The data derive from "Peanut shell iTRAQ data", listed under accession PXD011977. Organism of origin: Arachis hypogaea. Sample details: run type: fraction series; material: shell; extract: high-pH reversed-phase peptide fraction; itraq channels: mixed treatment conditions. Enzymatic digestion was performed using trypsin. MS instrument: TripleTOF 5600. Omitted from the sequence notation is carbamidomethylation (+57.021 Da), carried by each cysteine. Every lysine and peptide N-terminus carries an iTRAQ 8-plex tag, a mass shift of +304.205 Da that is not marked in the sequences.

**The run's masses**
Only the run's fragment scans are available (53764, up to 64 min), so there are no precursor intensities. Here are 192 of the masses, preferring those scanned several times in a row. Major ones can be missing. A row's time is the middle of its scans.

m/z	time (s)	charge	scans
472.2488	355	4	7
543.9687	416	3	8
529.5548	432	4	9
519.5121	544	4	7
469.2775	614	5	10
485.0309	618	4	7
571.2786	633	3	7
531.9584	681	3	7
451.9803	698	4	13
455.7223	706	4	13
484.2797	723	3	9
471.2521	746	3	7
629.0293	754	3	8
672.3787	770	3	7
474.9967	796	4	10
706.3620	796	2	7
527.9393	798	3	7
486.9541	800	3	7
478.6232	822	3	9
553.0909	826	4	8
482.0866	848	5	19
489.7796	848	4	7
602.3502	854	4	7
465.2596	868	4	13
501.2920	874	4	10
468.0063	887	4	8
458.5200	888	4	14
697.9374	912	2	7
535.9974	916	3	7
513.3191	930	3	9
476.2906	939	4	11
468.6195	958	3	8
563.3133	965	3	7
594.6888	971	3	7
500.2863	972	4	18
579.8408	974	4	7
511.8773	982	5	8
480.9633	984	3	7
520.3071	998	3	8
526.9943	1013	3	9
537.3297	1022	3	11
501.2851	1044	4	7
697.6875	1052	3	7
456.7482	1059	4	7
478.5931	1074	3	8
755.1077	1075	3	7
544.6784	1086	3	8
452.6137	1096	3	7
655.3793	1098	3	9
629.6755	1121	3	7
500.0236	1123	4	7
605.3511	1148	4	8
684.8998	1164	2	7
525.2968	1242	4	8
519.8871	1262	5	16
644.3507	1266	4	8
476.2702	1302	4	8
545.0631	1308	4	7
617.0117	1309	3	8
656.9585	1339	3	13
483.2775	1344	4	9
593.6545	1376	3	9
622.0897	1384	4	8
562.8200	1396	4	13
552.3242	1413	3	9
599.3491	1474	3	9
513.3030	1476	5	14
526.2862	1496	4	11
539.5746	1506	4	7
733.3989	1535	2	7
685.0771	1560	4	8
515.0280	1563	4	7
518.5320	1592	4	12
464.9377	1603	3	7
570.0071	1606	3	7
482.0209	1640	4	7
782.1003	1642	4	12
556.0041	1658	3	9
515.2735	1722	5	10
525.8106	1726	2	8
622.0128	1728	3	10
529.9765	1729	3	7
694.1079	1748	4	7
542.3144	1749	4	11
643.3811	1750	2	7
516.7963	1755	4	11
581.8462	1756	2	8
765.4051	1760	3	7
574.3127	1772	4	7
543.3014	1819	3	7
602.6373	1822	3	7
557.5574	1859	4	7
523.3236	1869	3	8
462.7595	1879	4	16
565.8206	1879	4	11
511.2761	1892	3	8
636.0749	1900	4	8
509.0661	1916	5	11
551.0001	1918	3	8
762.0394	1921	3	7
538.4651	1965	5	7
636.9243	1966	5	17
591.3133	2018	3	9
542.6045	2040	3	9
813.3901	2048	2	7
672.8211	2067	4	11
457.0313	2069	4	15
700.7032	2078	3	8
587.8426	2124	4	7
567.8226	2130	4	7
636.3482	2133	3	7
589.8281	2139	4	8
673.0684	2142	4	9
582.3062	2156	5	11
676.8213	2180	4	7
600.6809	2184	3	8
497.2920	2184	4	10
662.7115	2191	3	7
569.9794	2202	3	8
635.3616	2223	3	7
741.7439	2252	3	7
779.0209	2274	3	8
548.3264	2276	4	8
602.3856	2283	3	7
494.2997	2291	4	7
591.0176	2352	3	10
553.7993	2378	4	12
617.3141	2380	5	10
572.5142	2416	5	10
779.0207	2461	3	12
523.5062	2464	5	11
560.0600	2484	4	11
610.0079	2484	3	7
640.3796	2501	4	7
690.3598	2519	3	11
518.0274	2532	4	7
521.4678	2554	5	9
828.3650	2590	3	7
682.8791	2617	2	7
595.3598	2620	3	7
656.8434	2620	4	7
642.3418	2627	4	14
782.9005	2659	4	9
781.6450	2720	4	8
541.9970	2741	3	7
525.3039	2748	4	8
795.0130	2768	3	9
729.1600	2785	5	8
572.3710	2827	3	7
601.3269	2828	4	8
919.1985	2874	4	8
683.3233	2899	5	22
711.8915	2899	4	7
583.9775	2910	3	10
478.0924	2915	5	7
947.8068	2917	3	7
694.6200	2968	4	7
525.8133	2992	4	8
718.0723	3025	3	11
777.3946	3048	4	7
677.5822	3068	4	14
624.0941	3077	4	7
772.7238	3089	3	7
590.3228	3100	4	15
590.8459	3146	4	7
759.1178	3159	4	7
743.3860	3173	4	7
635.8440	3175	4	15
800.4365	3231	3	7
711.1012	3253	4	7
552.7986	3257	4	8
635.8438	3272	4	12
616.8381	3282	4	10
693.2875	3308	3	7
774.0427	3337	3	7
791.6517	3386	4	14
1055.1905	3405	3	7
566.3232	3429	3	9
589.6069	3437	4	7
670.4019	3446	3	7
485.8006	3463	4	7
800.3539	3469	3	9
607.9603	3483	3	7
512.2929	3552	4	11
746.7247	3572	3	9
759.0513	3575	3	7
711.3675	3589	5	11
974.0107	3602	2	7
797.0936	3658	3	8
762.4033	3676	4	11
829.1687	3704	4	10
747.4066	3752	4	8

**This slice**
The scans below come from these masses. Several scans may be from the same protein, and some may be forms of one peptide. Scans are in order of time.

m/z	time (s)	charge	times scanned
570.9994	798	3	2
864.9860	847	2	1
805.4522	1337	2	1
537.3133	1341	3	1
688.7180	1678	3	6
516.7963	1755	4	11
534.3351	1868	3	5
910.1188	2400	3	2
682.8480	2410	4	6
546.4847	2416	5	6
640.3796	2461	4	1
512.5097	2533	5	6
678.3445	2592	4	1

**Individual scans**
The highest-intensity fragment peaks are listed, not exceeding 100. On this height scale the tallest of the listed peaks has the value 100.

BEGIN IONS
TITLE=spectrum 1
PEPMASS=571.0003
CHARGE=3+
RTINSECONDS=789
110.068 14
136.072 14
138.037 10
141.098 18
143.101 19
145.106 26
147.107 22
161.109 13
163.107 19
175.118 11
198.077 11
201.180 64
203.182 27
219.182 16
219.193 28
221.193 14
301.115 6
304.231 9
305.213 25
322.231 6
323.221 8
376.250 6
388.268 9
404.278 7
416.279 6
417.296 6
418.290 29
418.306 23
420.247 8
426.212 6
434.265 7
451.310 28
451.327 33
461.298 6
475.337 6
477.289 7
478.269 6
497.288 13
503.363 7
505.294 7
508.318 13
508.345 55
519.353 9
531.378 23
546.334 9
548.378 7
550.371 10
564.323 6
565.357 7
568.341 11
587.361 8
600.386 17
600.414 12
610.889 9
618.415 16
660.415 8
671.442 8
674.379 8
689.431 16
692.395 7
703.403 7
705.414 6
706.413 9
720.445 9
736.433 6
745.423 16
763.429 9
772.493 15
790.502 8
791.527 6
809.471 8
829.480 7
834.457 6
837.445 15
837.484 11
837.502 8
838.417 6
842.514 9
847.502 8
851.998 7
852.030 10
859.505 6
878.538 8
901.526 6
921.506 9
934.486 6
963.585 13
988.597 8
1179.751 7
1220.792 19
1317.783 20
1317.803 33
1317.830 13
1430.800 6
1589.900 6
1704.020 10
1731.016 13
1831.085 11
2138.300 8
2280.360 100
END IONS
Top hit: no peptide assigned

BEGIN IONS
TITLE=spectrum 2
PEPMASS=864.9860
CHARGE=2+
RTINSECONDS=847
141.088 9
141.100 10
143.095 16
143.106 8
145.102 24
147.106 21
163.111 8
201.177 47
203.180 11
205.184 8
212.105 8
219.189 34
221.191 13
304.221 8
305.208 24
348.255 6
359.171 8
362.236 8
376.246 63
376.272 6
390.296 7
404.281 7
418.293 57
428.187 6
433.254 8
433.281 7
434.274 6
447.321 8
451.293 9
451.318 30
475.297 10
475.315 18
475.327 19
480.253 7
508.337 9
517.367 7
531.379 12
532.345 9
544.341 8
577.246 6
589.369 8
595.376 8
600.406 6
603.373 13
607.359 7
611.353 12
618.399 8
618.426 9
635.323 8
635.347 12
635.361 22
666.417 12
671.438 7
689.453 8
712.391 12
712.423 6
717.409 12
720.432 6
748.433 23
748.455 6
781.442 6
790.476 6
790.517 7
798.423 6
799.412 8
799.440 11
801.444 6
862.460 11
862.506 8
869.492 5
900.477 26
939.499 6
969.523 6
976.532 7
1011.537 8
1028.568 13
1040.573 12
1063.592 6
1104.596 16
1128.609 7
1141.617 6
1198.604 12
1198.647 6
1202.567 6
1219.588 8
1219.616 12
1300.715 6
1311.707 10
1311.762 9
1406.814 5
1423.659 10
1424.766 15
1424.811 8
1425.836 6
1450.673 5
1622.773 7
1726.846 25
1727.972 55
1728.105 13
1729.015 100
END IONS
Top hit: LISATSADASGK, 99%
Peak annotations:
451.318  y1
508.337  y2
595.376  y3
666.417  y4
781.442  y5
939.499  y7
1198.604  y10
1311.707  y11
418.293  b1
531.379  b2
689.453  b4
1063.592  b8
600.406  b3-H2O
671.438  b4-H2O
390.296  a1

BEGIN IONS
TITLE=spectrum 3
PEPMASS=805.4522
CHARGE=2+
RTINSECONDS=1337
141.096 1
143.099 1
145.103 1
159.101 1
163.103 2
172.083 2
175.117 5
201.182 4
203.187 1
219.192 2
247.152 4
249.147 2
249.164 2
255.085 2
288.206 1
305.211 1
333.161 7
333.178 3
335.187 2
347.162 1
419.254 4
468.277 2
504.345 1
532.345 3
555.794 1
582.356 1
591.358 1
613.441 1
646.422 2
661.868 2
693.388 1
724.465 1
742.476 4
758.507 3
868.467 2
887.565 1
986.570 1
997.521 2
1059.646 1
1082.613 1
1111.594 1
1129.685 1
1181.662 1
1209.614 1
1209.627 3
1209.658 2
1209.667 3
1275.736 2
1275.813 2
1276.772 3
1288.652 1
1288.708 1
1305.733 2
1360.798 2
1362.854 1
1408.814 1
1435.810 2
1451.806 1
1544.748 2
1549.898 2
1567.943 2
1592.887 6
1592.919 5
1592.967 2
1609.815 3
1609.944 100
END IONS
Top hit: YREDELVILR, 90%
Peak annotations:
175.117  y1
288.206  y2
613.441  y5
742.476  y6
986.570  y8
468.277  b1
555.794  b6++
1209.627  b7
661.868  b8++
1435.810  b9
724.465  y6-H2O
305.211  tag ion

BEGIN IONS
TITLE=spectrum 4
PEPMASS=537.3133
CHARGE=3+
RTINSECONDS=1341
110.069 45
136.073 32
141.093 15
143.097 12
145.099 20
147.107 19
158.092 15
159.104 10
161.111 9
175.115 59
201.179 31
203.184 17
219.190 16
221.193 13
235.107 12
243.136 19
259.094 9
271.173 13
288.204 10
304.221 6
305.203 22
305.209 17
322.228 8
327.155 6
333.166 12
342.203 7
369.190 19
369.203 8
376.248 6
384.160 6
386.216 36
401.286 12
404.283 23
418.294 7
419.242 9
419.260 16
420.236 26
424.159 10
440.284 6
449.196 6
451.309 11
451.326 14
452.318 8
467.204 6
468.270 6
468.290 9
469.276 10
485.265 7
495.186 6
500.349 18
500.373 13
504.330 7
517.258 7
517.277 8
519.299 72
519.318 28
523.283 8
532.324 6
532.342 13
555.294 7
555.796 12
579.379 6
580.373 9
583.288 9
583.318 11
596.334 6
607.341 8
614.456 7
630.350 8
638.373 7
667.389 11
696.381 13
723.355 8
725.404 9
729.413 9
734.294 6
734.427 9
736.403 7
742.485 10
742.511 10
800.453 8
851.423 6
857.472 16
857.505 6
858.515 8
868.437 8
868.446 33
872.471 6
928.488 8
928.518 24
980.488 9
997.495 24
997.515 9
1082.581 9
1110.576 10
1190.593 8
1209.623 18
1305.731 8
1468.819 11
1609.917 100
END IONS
Same neutral mass as scan 3, at another charge and at about the same time. Shared peaks include that scan's b1, b6++, b7, y1, y2 and y6.
Top hit: YREDELVILR, 99%
Peak annotations:
175.115  y1
288.204  y2
401.286  y3
500.349  y4
742.485  y6
857.505  y7
468.270  b1
868.446  b4
997.495  b5
1110.576  b6
555.796  b6++
1209.623  b7
158.092  y1-NH3
271.173  y2-NH3
485.265  y8-NH3++
607.341  b2-NH3
736.403  b3-NH3
851.423  b4-NH3
440.284  a1
1082.581  a6
1609.917  precursor
305.209  tag ion

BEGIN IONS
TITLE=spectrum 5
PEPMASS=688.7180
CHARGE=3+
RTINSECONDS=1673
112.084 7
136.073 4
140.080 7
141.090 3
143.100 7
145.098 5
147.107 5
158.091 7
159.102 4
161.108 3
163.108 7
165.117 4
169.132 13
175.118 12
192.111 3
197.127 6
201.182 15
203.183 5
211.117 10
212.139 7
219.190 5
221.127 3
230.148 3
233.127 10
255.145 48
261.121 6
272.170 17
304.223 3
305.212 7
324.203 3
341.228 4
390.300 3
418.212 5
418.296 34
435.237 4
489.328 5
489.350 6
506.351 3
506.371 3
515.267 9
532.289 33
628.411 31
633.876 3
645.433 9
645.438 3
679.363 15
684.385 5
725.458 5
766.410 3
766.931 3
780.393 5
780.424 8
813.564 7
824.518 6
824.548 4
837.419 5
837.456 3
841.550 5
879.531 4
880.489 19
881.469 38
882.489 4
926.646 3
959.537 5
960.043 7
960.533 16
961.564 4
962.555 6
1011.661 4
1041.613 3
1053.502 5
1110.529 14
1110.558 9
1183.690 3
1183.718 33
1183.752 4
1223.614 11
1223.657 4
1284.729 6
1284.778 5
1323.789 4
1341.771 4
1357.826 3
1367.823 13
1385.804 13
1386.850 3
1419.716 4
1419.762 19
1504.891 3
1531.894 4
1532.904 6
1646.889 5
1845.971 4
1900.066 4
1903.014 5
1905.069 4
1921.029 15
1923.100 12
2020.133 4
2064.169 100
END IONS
Top hit: LARPVLGGN(+0.98)TTFPYPR, 95%
Peak annotations:
175.118  y1
272.170  y2
435.237  y3
532.289  y4
679.363  y5
780.393  y6
1053.502  y9
1110.529  y10
1223.614  y11
1419.716  y13
1646.889  y15
418.296  b1
489.328  b2
645.433  b3
841.550  b5
1011.661  b7
1183.718  b9
1284.778  b10
1385.804  b11
1532.904  b12
766.931  b12++
158.091  y1-NH3
255.145  y2-NH3
418.212  y3-NH3
515.267  y4-NH3
628.411  b3-NH3
725.458  b4-NH3
824.518  b5-NH3
633.876  b10-H2O++
390.300  a1
813.564  a5
169.132  internal PV-CO
197.127  internal PV
233.127  internal PY-CO
261.121  internal PY
136.073  immonium Y
305.212  tag ion

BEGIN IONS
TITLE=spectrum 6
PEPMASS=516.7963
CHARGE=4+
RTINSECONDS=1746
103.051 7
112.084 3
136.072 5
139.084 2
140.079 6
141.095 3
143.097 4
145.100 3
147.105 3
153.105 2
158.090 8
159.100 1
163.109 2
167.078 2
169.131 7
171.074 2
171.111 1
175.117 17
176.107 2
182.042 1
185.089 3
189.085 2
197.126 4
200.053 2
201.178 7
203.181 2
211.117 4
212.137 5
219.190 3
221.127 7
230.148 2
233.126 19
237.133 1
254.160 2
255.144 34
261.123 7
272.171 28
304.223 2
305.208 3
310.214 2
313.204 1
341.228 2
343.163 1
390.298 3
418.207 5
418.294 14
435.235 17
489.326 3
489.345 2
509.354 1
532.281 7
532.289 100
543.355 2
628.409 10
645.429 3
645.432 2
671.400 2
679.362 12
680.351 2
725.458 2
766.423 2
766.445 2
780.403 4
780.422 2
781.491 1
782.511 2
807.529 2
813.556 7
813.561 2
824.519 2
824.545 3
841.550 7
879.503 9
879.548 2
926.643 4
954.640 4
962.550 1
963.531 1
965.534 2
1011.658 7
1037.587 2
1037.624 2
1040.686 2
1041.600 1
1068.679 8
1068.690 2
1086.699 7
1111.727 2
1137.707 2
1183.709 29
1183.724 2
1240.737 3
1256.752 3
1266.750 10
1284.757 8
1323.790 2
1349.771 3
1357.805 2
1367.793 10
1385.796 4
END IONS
The same neutral mass as scan 5, in a different charge state. Recurring here: that scan's b10, b11, y1, y2, y3, y4, y5 and y6.
Top hit: LARPVLGGN(+0.98)TTFPYPR, 75%; alternatively LARPVLGGNTTFPYPR with an M+1 precursor, 25%
Peak annotations under the best match:
175.117  y1
272.171  y2
435.235  y3
532.289  y4
679.362  y5
780.403  y6
418.294  b1
489.326  b2
645.432  b3
841.550  b5
954.640  b6
1011.658  b7
1068.679  b8
1183.709  b9
1284.757  b10
1385.796  b11
158.090  y1-NH3
254.160  y2-H2O
255.144  y2-NH3
418.207  y3-NH3
628.409  b3-NH3
725.458  b4-NH3
824.519  b5-NH3
1266.750  b10-H2O
1367.793  b11-H2O
390.298  a1
813.561  a5
926.643  a6
1040.686  a8
1256.752  a10
1357.805  a11
171.111  internal LG
233.126  internal PY-CO
261.123  internal PY
310.214  internal PVL
343.163  internal LGGN(+0.98)

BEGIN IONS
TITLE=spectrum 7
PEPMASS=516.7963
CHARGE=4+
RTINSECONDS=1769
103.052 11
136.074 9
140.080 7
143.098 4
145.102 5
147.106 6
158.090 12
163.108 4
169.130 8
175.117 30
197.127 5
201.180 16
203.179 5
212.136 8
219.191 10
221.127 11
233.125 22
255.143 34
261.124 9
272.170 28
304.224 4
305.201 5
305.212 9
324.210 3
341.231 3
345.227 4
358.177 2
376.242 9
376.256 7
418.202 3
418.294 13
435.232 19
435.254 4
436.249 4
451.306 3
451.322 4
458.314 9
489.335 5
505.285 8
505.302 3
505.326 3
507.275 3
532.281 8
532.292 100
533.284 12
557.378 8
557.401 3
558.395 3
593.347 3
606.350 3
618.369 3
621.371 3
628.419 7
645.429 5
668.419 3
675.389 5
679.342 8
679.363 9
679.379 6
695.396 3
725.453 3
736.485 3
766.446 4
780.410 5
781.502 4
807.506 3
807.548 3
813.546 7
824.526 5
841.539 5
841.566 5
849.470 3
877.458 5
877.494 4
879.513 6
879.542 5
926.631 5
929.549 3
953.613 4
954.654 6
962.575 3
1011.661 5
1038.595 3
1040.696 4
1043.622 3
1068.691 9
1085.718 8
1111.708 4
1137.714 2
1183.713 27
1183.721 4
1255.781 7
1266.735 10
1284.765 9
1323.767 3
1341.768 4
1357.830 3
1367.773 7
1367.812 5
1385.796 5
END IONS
The same neutral mass as scan 5, at another charge, but 2 min later. Recurring here: that scan's b10, b11, y1, y2, y3, y4, y5 and y6.
Top hit: LARPVLGGN(+0.98)TTFPYPR, 60%; alternatively LARPVLGGNTTFPYPR with an M+1 precursor, 40%
Peak annotations under the best match:
175.117  y1
272.170  y2
435.232  y3
532.292  y4
679.363  y5
780.410  y6
418.294  b1
489.335  b2
645.429  b3
841.566  b5
954.654  b6
1011.661  b7
1068.691  b8
1183.713  b9
1284.765  b10
1385.796  b11
158.090  y1-NH3
255.143  y2-NH3
418.202  y3-NH3
628.419  b3-NH3
725.453  b4-NH3
824.526  b5-NH3
1266.735  b10-H2O
1367.812  b11-H2O
1040.696  a8
197.127  internal PV
261.124  internal PY
358.177  internal PYP
136.074  immonium Y
305.212  tag ion

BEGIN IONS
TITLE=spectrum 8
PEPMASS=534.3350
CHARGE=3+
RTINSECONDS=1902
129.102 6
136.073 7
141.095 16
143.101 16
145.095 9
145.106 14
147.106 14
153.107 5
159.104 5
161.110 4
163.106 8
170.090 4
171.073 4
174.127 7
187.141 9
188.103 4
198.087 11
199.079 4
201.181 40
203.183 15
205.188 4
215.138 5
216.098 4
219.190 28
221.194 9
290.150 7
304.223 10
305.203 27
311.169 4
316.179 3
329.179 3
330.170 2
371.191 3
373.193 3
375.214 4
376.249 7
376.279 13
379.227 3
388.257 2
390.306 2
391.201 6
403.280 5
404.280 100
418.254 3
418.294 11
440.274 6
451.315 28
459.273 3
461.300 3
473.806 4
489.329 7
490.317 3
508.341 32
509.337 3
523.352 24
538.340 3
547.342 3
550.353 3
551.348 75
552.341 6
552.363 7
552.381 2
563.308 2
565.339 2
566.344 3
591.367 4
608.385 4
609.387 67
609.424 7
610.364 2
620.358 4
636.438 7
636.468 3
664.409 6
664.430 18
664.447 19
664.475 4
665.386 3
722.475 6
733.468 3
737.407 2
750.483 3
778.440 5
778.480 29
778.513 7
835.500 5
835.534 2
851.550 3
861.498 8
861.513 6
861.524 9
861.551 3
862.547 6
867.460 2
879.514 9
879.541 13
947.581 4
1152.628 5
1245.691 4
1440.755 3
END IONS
Top hit: VFLNTITGK, 99%
Peak annotations:
451.315  y1
508.341  y2
609.387  y3
305.203  y3++
722.475  y4
404.280  b1
551.348  b2
664.430  b3
778.480  b4
879.514  b5
591.367  y3-H2O
861.513  b5-H2O
376.279  a1
523.352  a2
636.438  a3
750.483  a4
188.103  internal NT-CO
198.087  internal NT-H2O
215.138  internal TI
216.098  internal NT
311.169  internal LNT-H2O
329.179  internal LNT

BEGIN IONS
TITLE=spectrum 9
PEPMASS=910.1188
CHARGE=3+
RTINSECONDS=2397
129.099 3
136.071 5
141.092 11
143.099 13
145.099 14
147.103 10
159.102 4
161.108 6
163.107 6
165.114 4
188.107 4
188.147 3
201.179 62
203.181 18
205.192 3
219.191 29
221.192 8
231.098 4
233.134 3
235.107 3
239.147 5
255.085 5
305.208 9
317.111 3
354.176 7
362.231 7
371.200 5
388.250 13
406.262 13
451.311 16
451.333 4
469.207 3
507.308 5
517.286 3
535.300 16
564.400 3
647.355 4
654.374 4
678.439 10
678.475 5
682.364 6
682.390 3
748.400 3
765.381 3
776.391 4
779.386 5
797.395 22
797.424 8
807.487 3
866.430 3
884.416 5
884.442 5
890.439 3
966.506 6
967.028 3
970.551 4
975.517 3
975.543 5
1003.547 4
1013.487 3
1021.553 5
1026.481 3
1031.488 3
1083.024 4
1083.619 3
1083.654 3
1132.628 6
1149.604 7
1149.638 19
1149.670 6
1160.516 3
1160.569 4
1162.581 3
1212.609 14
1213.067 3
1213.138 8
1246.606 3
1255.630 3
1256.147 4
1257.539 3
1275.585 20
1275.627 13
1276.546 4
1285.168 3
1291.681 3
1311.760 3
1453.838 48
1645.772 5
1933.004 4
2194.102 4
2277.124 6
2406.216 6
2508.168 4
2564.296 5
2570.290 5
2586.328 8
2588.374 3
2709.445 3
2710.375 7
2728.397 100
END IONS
Top hit: TEFDSFEDVRDLYEGGIK, 99%
Peak annotations:
451.311  y1
564.400  y2
678.439  y4
807.487  y5
970.551  y6
1083.619  y7
1453.838  y10
966.506  y14++
2194.102  y16
406.262  b1
535.300  b2
682.364  b3
797.395  b4
884.442  b5
1031.488  b6
1275.585  b8
1645.772  b11
517.286  b2-H2O
779.386  b4-H2O
866.430  b5-H2O
1013.487  b6-H2O
1257.539  b8-H2O
507.308  a2
654.374  a3
2728.397  precursor

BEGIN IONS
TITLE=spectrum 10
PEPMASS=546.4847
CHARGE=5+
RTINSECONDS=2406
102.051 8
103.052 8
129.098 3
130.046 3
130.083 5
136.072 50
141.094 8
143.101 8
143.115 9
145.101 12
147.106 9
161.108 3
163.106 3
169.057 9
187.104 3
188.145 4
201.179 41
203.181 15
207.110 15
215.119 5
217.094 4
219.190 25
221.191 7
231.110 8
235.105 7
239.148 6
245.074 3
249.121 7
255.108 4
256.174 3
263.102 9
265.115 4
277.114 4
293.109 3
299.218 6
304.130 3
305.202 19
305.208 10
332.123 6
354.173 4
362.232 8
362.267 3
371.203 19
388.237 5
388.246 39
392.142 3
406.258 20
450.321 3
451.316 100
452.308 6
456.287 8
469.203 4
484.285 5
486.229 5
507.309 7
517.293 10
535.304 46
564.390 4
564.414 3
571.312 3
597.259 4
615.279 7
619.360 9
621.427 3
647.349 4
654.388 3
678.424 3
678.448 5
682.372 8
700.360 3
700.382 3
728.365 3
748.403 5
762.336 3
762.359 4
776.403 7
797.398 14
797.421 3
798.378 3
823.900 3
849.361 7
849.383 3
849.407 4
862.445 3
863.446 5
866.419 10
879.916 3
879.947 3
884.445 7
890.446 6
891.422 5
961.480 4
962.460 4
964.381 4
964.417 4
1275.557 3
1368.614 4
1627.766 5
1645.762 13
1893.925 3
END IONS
The same neutral mass as scan 9, in a different charge state and at about the same time. The peaks in common include scan 9's b1, b2, b3, b4, b5, b11, y1 and y4.
Top hit: TEFDSFEDVRDLYEGGIK, 99%
Peak annotations:
451.316  y1
621.427  y3
678.448  y4
406.258  b1
535.304  b2
682.372  b3
797.398  b4
884.445  b5
1275.557  b8
1645.762  b11
879.916  b12++
517.293  b2-H2O
866.419  b5-H2O
1627.766  b11-H2O
507.309  a2
654.388  a3
371.203  internal DVR
392.142  internal EFD
484.285  internal VRDL
486.229  internal DVRD

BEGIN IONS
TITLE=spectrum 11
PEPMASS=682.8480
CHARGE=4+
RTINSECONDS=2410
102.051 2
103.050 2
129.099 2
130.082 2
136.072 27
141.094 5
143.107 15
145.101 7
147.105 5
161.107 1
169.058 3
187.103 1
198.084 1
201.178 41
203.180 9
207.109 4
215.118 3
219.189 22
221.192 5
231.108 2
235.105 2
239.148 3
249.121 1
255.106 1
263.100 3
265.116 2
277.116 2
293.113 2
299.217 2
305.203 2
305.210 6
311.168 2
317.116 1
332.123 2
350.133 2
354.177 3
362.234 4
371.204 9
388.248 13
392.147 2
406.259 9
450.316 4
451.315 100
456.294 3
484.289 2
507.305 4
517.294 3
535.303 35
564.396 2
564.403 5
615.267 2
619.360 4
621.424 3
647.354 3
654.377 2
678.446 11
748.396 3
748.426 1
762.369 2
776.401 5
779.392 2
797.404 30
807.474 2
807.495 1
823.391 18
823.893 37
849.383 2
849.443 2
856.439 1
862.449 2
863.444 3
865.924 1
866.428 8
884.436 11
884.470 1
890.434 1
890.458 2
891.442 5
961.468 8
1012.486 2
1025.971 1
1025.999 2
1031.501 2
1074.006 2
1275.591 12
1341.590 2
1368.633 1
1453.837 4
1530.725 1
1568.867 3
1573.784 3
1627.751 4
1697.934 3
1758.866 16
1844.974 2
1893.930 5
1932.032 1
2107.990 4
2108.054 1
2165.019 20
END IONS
The same neutral mass as scan 10, in a different charge state and at about the same time. The peaks in common include scan 10's b1, b2, b4, b5, y1, y3 and y4.
Top hit: TEFDSFEDVRDLYEGGIK, 99%
Peak annotations:
451.315  y1
564.403  y2
621.424  y3
678.446  y4
807.495  y5
1453.837  y10
1568.867  y11
1697.934  y12
849.443  y12++
1844.974  y13
1932.032  y14
406.259  b1
535.303  b2
797.404  b4
884.436  b5
1031.501  b6
1275.591  b8
1530.725  b10
823.391  b11++
1758.866  b12
961.468  b13++
1025.971  b14++
2107.990  b15
2165.019  b16
517.294  b2-H2O
779.392  b4-H2O
866.428  b5-H2O
1627.751  b11-H2O
1074.006  b16-H2O++
507.305  a2
654.377  a3
856.439  a5
293.113  internal YE
350.133  internal FDS
371.204  internal DVR
392.147  internal EFD
484.289  internal VRDL

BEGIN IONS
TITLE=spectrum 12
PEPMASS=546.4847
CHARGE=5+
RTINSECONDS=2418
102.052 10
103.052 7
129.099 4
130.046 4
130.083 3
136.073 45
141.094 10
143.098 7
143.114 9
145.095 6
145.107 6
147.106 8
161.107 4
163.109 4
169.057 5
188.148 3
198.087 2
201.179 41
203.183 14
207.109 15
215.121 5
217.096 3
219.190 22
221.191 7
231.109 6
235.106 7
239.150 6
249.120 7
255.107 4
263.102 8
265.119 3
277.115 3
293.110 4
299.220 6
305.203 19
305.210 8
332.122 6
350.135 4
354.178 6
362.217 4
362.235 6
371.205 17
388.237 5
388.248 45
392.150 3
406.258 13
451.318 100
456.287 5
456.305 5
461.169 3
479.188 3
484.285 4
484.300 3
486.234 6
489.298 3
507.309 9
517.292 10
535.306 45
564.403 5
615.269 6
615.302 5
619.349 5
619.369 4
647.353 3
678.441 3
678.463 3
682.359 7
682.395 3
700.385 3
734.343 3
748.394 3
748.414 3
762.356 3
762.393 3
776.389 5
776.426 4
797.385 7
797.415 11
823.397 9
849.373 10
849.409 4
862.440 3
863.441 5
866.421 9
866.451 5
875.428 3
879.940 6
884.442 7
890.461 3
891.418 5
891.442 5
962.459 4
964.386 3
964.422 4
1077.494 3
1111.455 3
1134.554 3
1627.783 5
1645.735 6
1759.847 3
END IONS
Same precursor as scan 10 and at about the same time. Recurring here: that scan's b1, b2, b3, b4, b5, b11, y1 and y4.
Top hit: TEFDSFEDVRDLYEGGIK, 99%
Peak annotations:
451.318  y1
564.403  y2
678.441  y4
406.258  b1
535.306  b2
682.359  b3
797.385  b4
884.442  b5
1645.735  b11
823.397  b11++
879.940  b12++
776.426  y11-NH3++
517.292  b2-H2O
866.421  b5-H2O
1627.783  b11-H2O
507.309  a2
332.122  internal FDS-H2O
350.135  internal FDS
371.205  internal DVR
484.285  internal VRDL
486.234  internal DVRD
305.210  tag ion

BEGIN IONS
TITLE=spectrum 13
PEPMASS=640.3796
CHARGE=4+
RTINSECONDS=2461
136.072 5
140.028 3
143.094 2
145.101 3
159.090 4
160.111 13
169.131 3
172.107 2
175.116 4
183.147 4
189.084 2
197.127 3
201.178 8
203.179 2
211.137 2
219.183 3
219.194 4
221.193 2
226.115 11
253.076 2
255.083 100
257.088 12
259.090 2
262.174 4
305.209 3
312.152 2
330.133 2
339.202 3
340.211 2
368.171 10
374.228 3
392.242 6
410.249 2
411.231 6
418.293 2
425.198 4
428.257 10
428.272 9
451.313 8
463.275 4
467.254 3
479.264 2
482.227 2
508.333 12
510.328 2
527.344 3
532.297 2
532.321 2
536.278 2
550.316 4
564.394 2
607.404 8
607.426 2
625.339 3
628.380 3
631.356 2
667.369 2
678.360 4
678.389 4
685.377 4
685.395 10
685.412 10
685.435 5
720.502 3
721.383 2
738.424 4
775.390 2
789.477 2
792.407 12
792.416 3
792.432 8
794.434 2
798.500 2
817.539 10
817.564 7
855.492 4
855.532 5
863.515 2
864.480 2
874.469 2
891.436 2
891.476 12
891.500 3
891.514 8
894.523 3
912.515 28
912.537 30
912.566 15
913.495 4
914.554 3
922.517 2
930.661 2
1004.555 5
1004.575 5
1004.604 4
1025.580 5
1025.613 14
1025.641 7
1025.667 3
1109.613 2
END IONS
Top hit: SASQNVIPQLQSALPLVGK, 90%
Peak annotations:
451.313  y1
508.333  y2
607.404  y3
720.502  y4
817.539  y5
392.242  b1
463.275  b2
550.316  b3
678.360  b4
792.416  b5
891.476  b6
1004.575  b7
532.297  b3-H2O
775.390  b5-NH3
874.469  b6-NH3
305.209  tag ion

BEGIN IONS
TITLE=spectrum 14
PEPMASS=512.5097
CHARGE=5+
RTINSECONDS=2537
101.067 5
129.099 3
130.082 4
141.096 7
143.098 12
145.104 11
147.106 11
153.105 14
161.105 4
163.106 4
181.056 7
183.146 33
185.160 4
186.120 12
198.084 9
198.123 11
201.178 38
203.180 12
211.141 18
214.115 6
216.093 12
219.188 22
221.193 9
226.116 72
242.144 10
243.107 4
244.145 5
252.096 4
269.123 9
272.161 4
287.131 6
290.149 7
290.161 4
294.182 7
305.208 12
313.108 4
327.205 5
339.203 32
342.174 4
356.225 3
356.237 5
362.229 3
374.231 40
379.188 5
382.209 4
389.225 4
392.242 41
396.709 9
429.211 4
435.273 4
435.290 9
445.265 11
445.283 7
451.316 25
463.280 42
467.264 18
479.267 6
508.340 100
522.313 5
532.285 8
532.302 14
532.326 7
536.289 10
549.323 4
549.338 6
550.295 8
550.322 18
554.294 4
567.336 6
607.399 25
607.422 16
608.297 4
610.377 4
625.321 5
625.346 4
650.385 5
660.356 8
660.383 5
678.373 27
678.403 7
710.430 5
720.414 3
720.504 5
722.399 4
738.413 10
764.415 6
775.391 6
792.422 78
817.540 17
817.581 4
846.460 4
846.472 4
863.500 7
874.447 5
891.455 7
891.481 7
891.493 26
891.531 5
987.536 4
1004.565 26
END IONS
The same neutral mass as scan 13, at another charge. The peaks in common include scan 13's b5, b6, b7, y1, y2, y3, y4 and y5.
Top hit: SASQNVIPQLQSALPLVGK, 99%
Peak annotations:
451.316  y1
508.340  y2
607.399  y3
720.504  y4
817.540  y5
392.242  b1
463.280  b2
550.322  b3
678.373  b4
792.422  b5
891.481  b6
1004.565  b7
445.265  b2-H2O
532.302  b3-H2O
660.356  b4-H2O
775.391  b5-NH3
874.447  b6-NH3
987.536  b7-NH3
435.290  a2
522.313  a3
764.415  a5
272.161  internal SAL
339.203  internal IPQ
342.174  internal QNV
429.211  internal SQNV
554.294  internal PQLQS

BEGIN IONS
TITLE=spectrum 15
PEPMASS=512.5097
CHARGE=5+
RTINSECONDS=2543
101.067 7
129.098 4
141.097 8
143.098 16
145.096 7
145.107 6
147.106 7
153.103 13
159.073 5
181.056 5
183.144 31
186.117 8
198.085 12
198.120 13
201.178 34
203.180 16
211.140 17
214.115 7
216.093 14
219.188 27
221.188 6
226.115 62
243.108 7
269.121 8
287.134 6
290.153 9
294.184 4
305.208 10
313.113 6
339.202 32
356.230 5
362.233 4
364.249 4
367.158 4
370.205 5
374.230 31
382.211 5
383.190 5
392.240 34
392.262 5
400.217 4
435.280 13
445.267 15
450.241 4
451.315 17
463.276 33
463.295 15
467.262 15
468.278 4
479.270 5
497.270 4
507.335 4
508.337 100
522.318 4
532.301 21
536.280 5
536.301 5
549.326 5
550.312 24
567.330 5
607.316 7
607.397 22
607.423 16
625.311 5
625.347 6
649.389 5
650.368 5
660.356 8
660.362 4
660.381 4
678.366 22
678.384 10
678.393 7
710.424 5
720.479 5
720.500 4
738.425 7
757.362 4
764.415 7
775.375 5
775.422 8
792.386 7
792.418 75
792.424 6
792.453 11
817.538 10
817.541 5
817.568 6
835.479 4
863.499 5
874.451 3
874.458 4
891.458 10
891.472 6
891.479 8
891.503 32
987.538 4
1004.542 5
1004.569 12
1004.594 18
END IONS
The same precursor as scan 14 and at about the same time. Recurring here: scan 14's b5, b6, b7, y1, y2, y3, y4 and y5.
Top hit: SASQNVIPQLQSALPLVGK, 99%
Peak annotations:
451.315  y1
508.337  y2
607.397  y3
720.500  y4
817.541  y5
392.240  b1
463.276  b2
550.312  b3
678.366  b4
792.418  b5
891.479  b6
1004.569  b7
445.267  b2-H2O
532.301  b3-H2O
660.362  b4-H2O
775.375  b5-NH3
874.458  b6-NH3
987.538  b7-NH3
364.249  a1
435.280  a2
522.318  a3
764.415  a5
269.121  internal ASQ-H2O
287.134  internal ASQ
339.202  internal IPQ
370.205  internal QLQ
400.217  internal LQSA
467.262  internal PQLQ

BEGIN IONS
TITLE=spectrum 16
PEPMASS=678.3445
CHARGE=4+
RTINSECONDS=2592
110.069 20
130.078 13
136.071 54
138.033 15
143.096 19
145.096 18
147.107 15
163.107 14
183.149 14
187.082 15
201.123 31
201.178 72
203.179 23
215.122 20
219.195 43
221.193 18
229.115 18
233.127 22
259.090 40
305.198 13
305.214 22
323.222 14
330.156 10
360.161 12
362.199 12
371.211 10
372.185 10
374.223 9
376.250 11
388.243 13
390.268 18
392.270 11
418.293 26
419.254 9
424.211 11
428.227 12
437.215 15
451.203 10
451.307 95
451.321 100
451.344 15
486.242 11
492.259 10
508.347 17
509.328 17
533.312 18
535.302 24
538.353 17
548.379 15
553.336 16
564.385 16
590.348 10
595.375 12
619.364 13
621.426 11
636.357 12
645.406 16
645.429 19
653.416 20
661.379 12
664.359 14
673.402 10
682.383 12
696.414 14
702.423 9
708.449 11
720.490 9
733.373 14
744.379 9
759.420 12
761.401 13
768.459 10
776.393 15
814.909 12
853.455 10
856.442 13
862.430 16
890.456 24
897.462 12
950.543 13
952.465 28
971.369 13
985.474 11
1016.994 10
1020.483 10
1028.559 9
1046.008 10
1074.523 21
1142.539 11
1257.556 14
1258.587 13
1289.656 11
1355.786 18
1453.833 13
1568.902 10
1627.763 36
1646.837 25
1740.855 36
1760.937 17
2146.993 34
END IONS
Top hit: TEFD(-18.01)SFEDVRDLYEGGIK, 40%; alternatively TEFDS(-18.01)FEDVRDLYEGGIK, 25%; alternatively TEFDSFE(-18.01)DVRDLYEGGIK, 10%; alternatively TEFDSFED(-18.01)VRDLYEGGIK, 10%
Peak annotations under the best match:
451.321  y1
621.426  y3
1453.833  y10
535.302  b2
682.383  b3
1142.539  b7
1257.556  b8
1627.763  b11
1740.855  b12
952.465  b13++
1016.994  b14++
2146.993  b16
533.312  y7-H2O++
664.359  b3-H2O
862.430  b12-NH3++
305.214  tag ion

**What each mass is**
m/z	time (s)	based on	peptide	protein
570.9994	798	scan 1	not assigned	-
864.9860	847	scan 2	LISATSADASGK	Lipoxygenase (A0A445BMH6)
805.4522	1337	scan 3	YREDELVILR	a variant or close relative of Lipoxygenase (A0A445BMH6)
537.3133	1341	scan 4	YREDELVILR	a variant or close relative of Lipoxygenase (A0A445BMH6)
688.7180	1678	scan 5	LARPVLGGN(+0.98)TTFPYPR	Lipoxygenase (A0A445BMH6)
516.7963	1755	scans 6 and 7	LARPVLGGN(+0.98)TTFPYPR (uncertain)	Lipoxygenase (A0A445BMH6)
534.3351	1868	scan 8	VFLNTITGK	a variant or close relative of Lipoxygenase (A0A445BMH6)
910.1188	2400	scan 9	TEFDSFEDVRDLYEGGIK	Lipoxygenase (A0A445BMH6)
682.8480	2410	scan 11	TEFDSFEDVRDLYEGGIK	Lipoxygenase (A0A445BMH6)
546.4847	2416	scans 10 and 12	TEFDSFEDVRDLYEGGIK	Lipoxygenase (A0A445BMH6)
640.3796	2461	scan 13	SASQNVIPQLQSALPLVGK	Lipoxygenase (A0A445BMH6)
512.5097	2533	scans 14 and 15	SASQNVIPQLQSALPLVGK	Lipoxygenase (A0A445BMH6)
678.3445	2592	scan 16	TEFD(-18.01)SFEDVRDLYEGGIK (site uncertain)	Lipoxygenase (A0A445BMH6)

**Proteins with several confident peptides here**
- Scans 2, 3, 4, 5, 6, 7, 8, 9, 10, 11, 12, 13, 14, 15 and 16: 6 peptides of Lipoxygenase (Ahy_A09g045482, A0A445BMH6) or of its close relatives.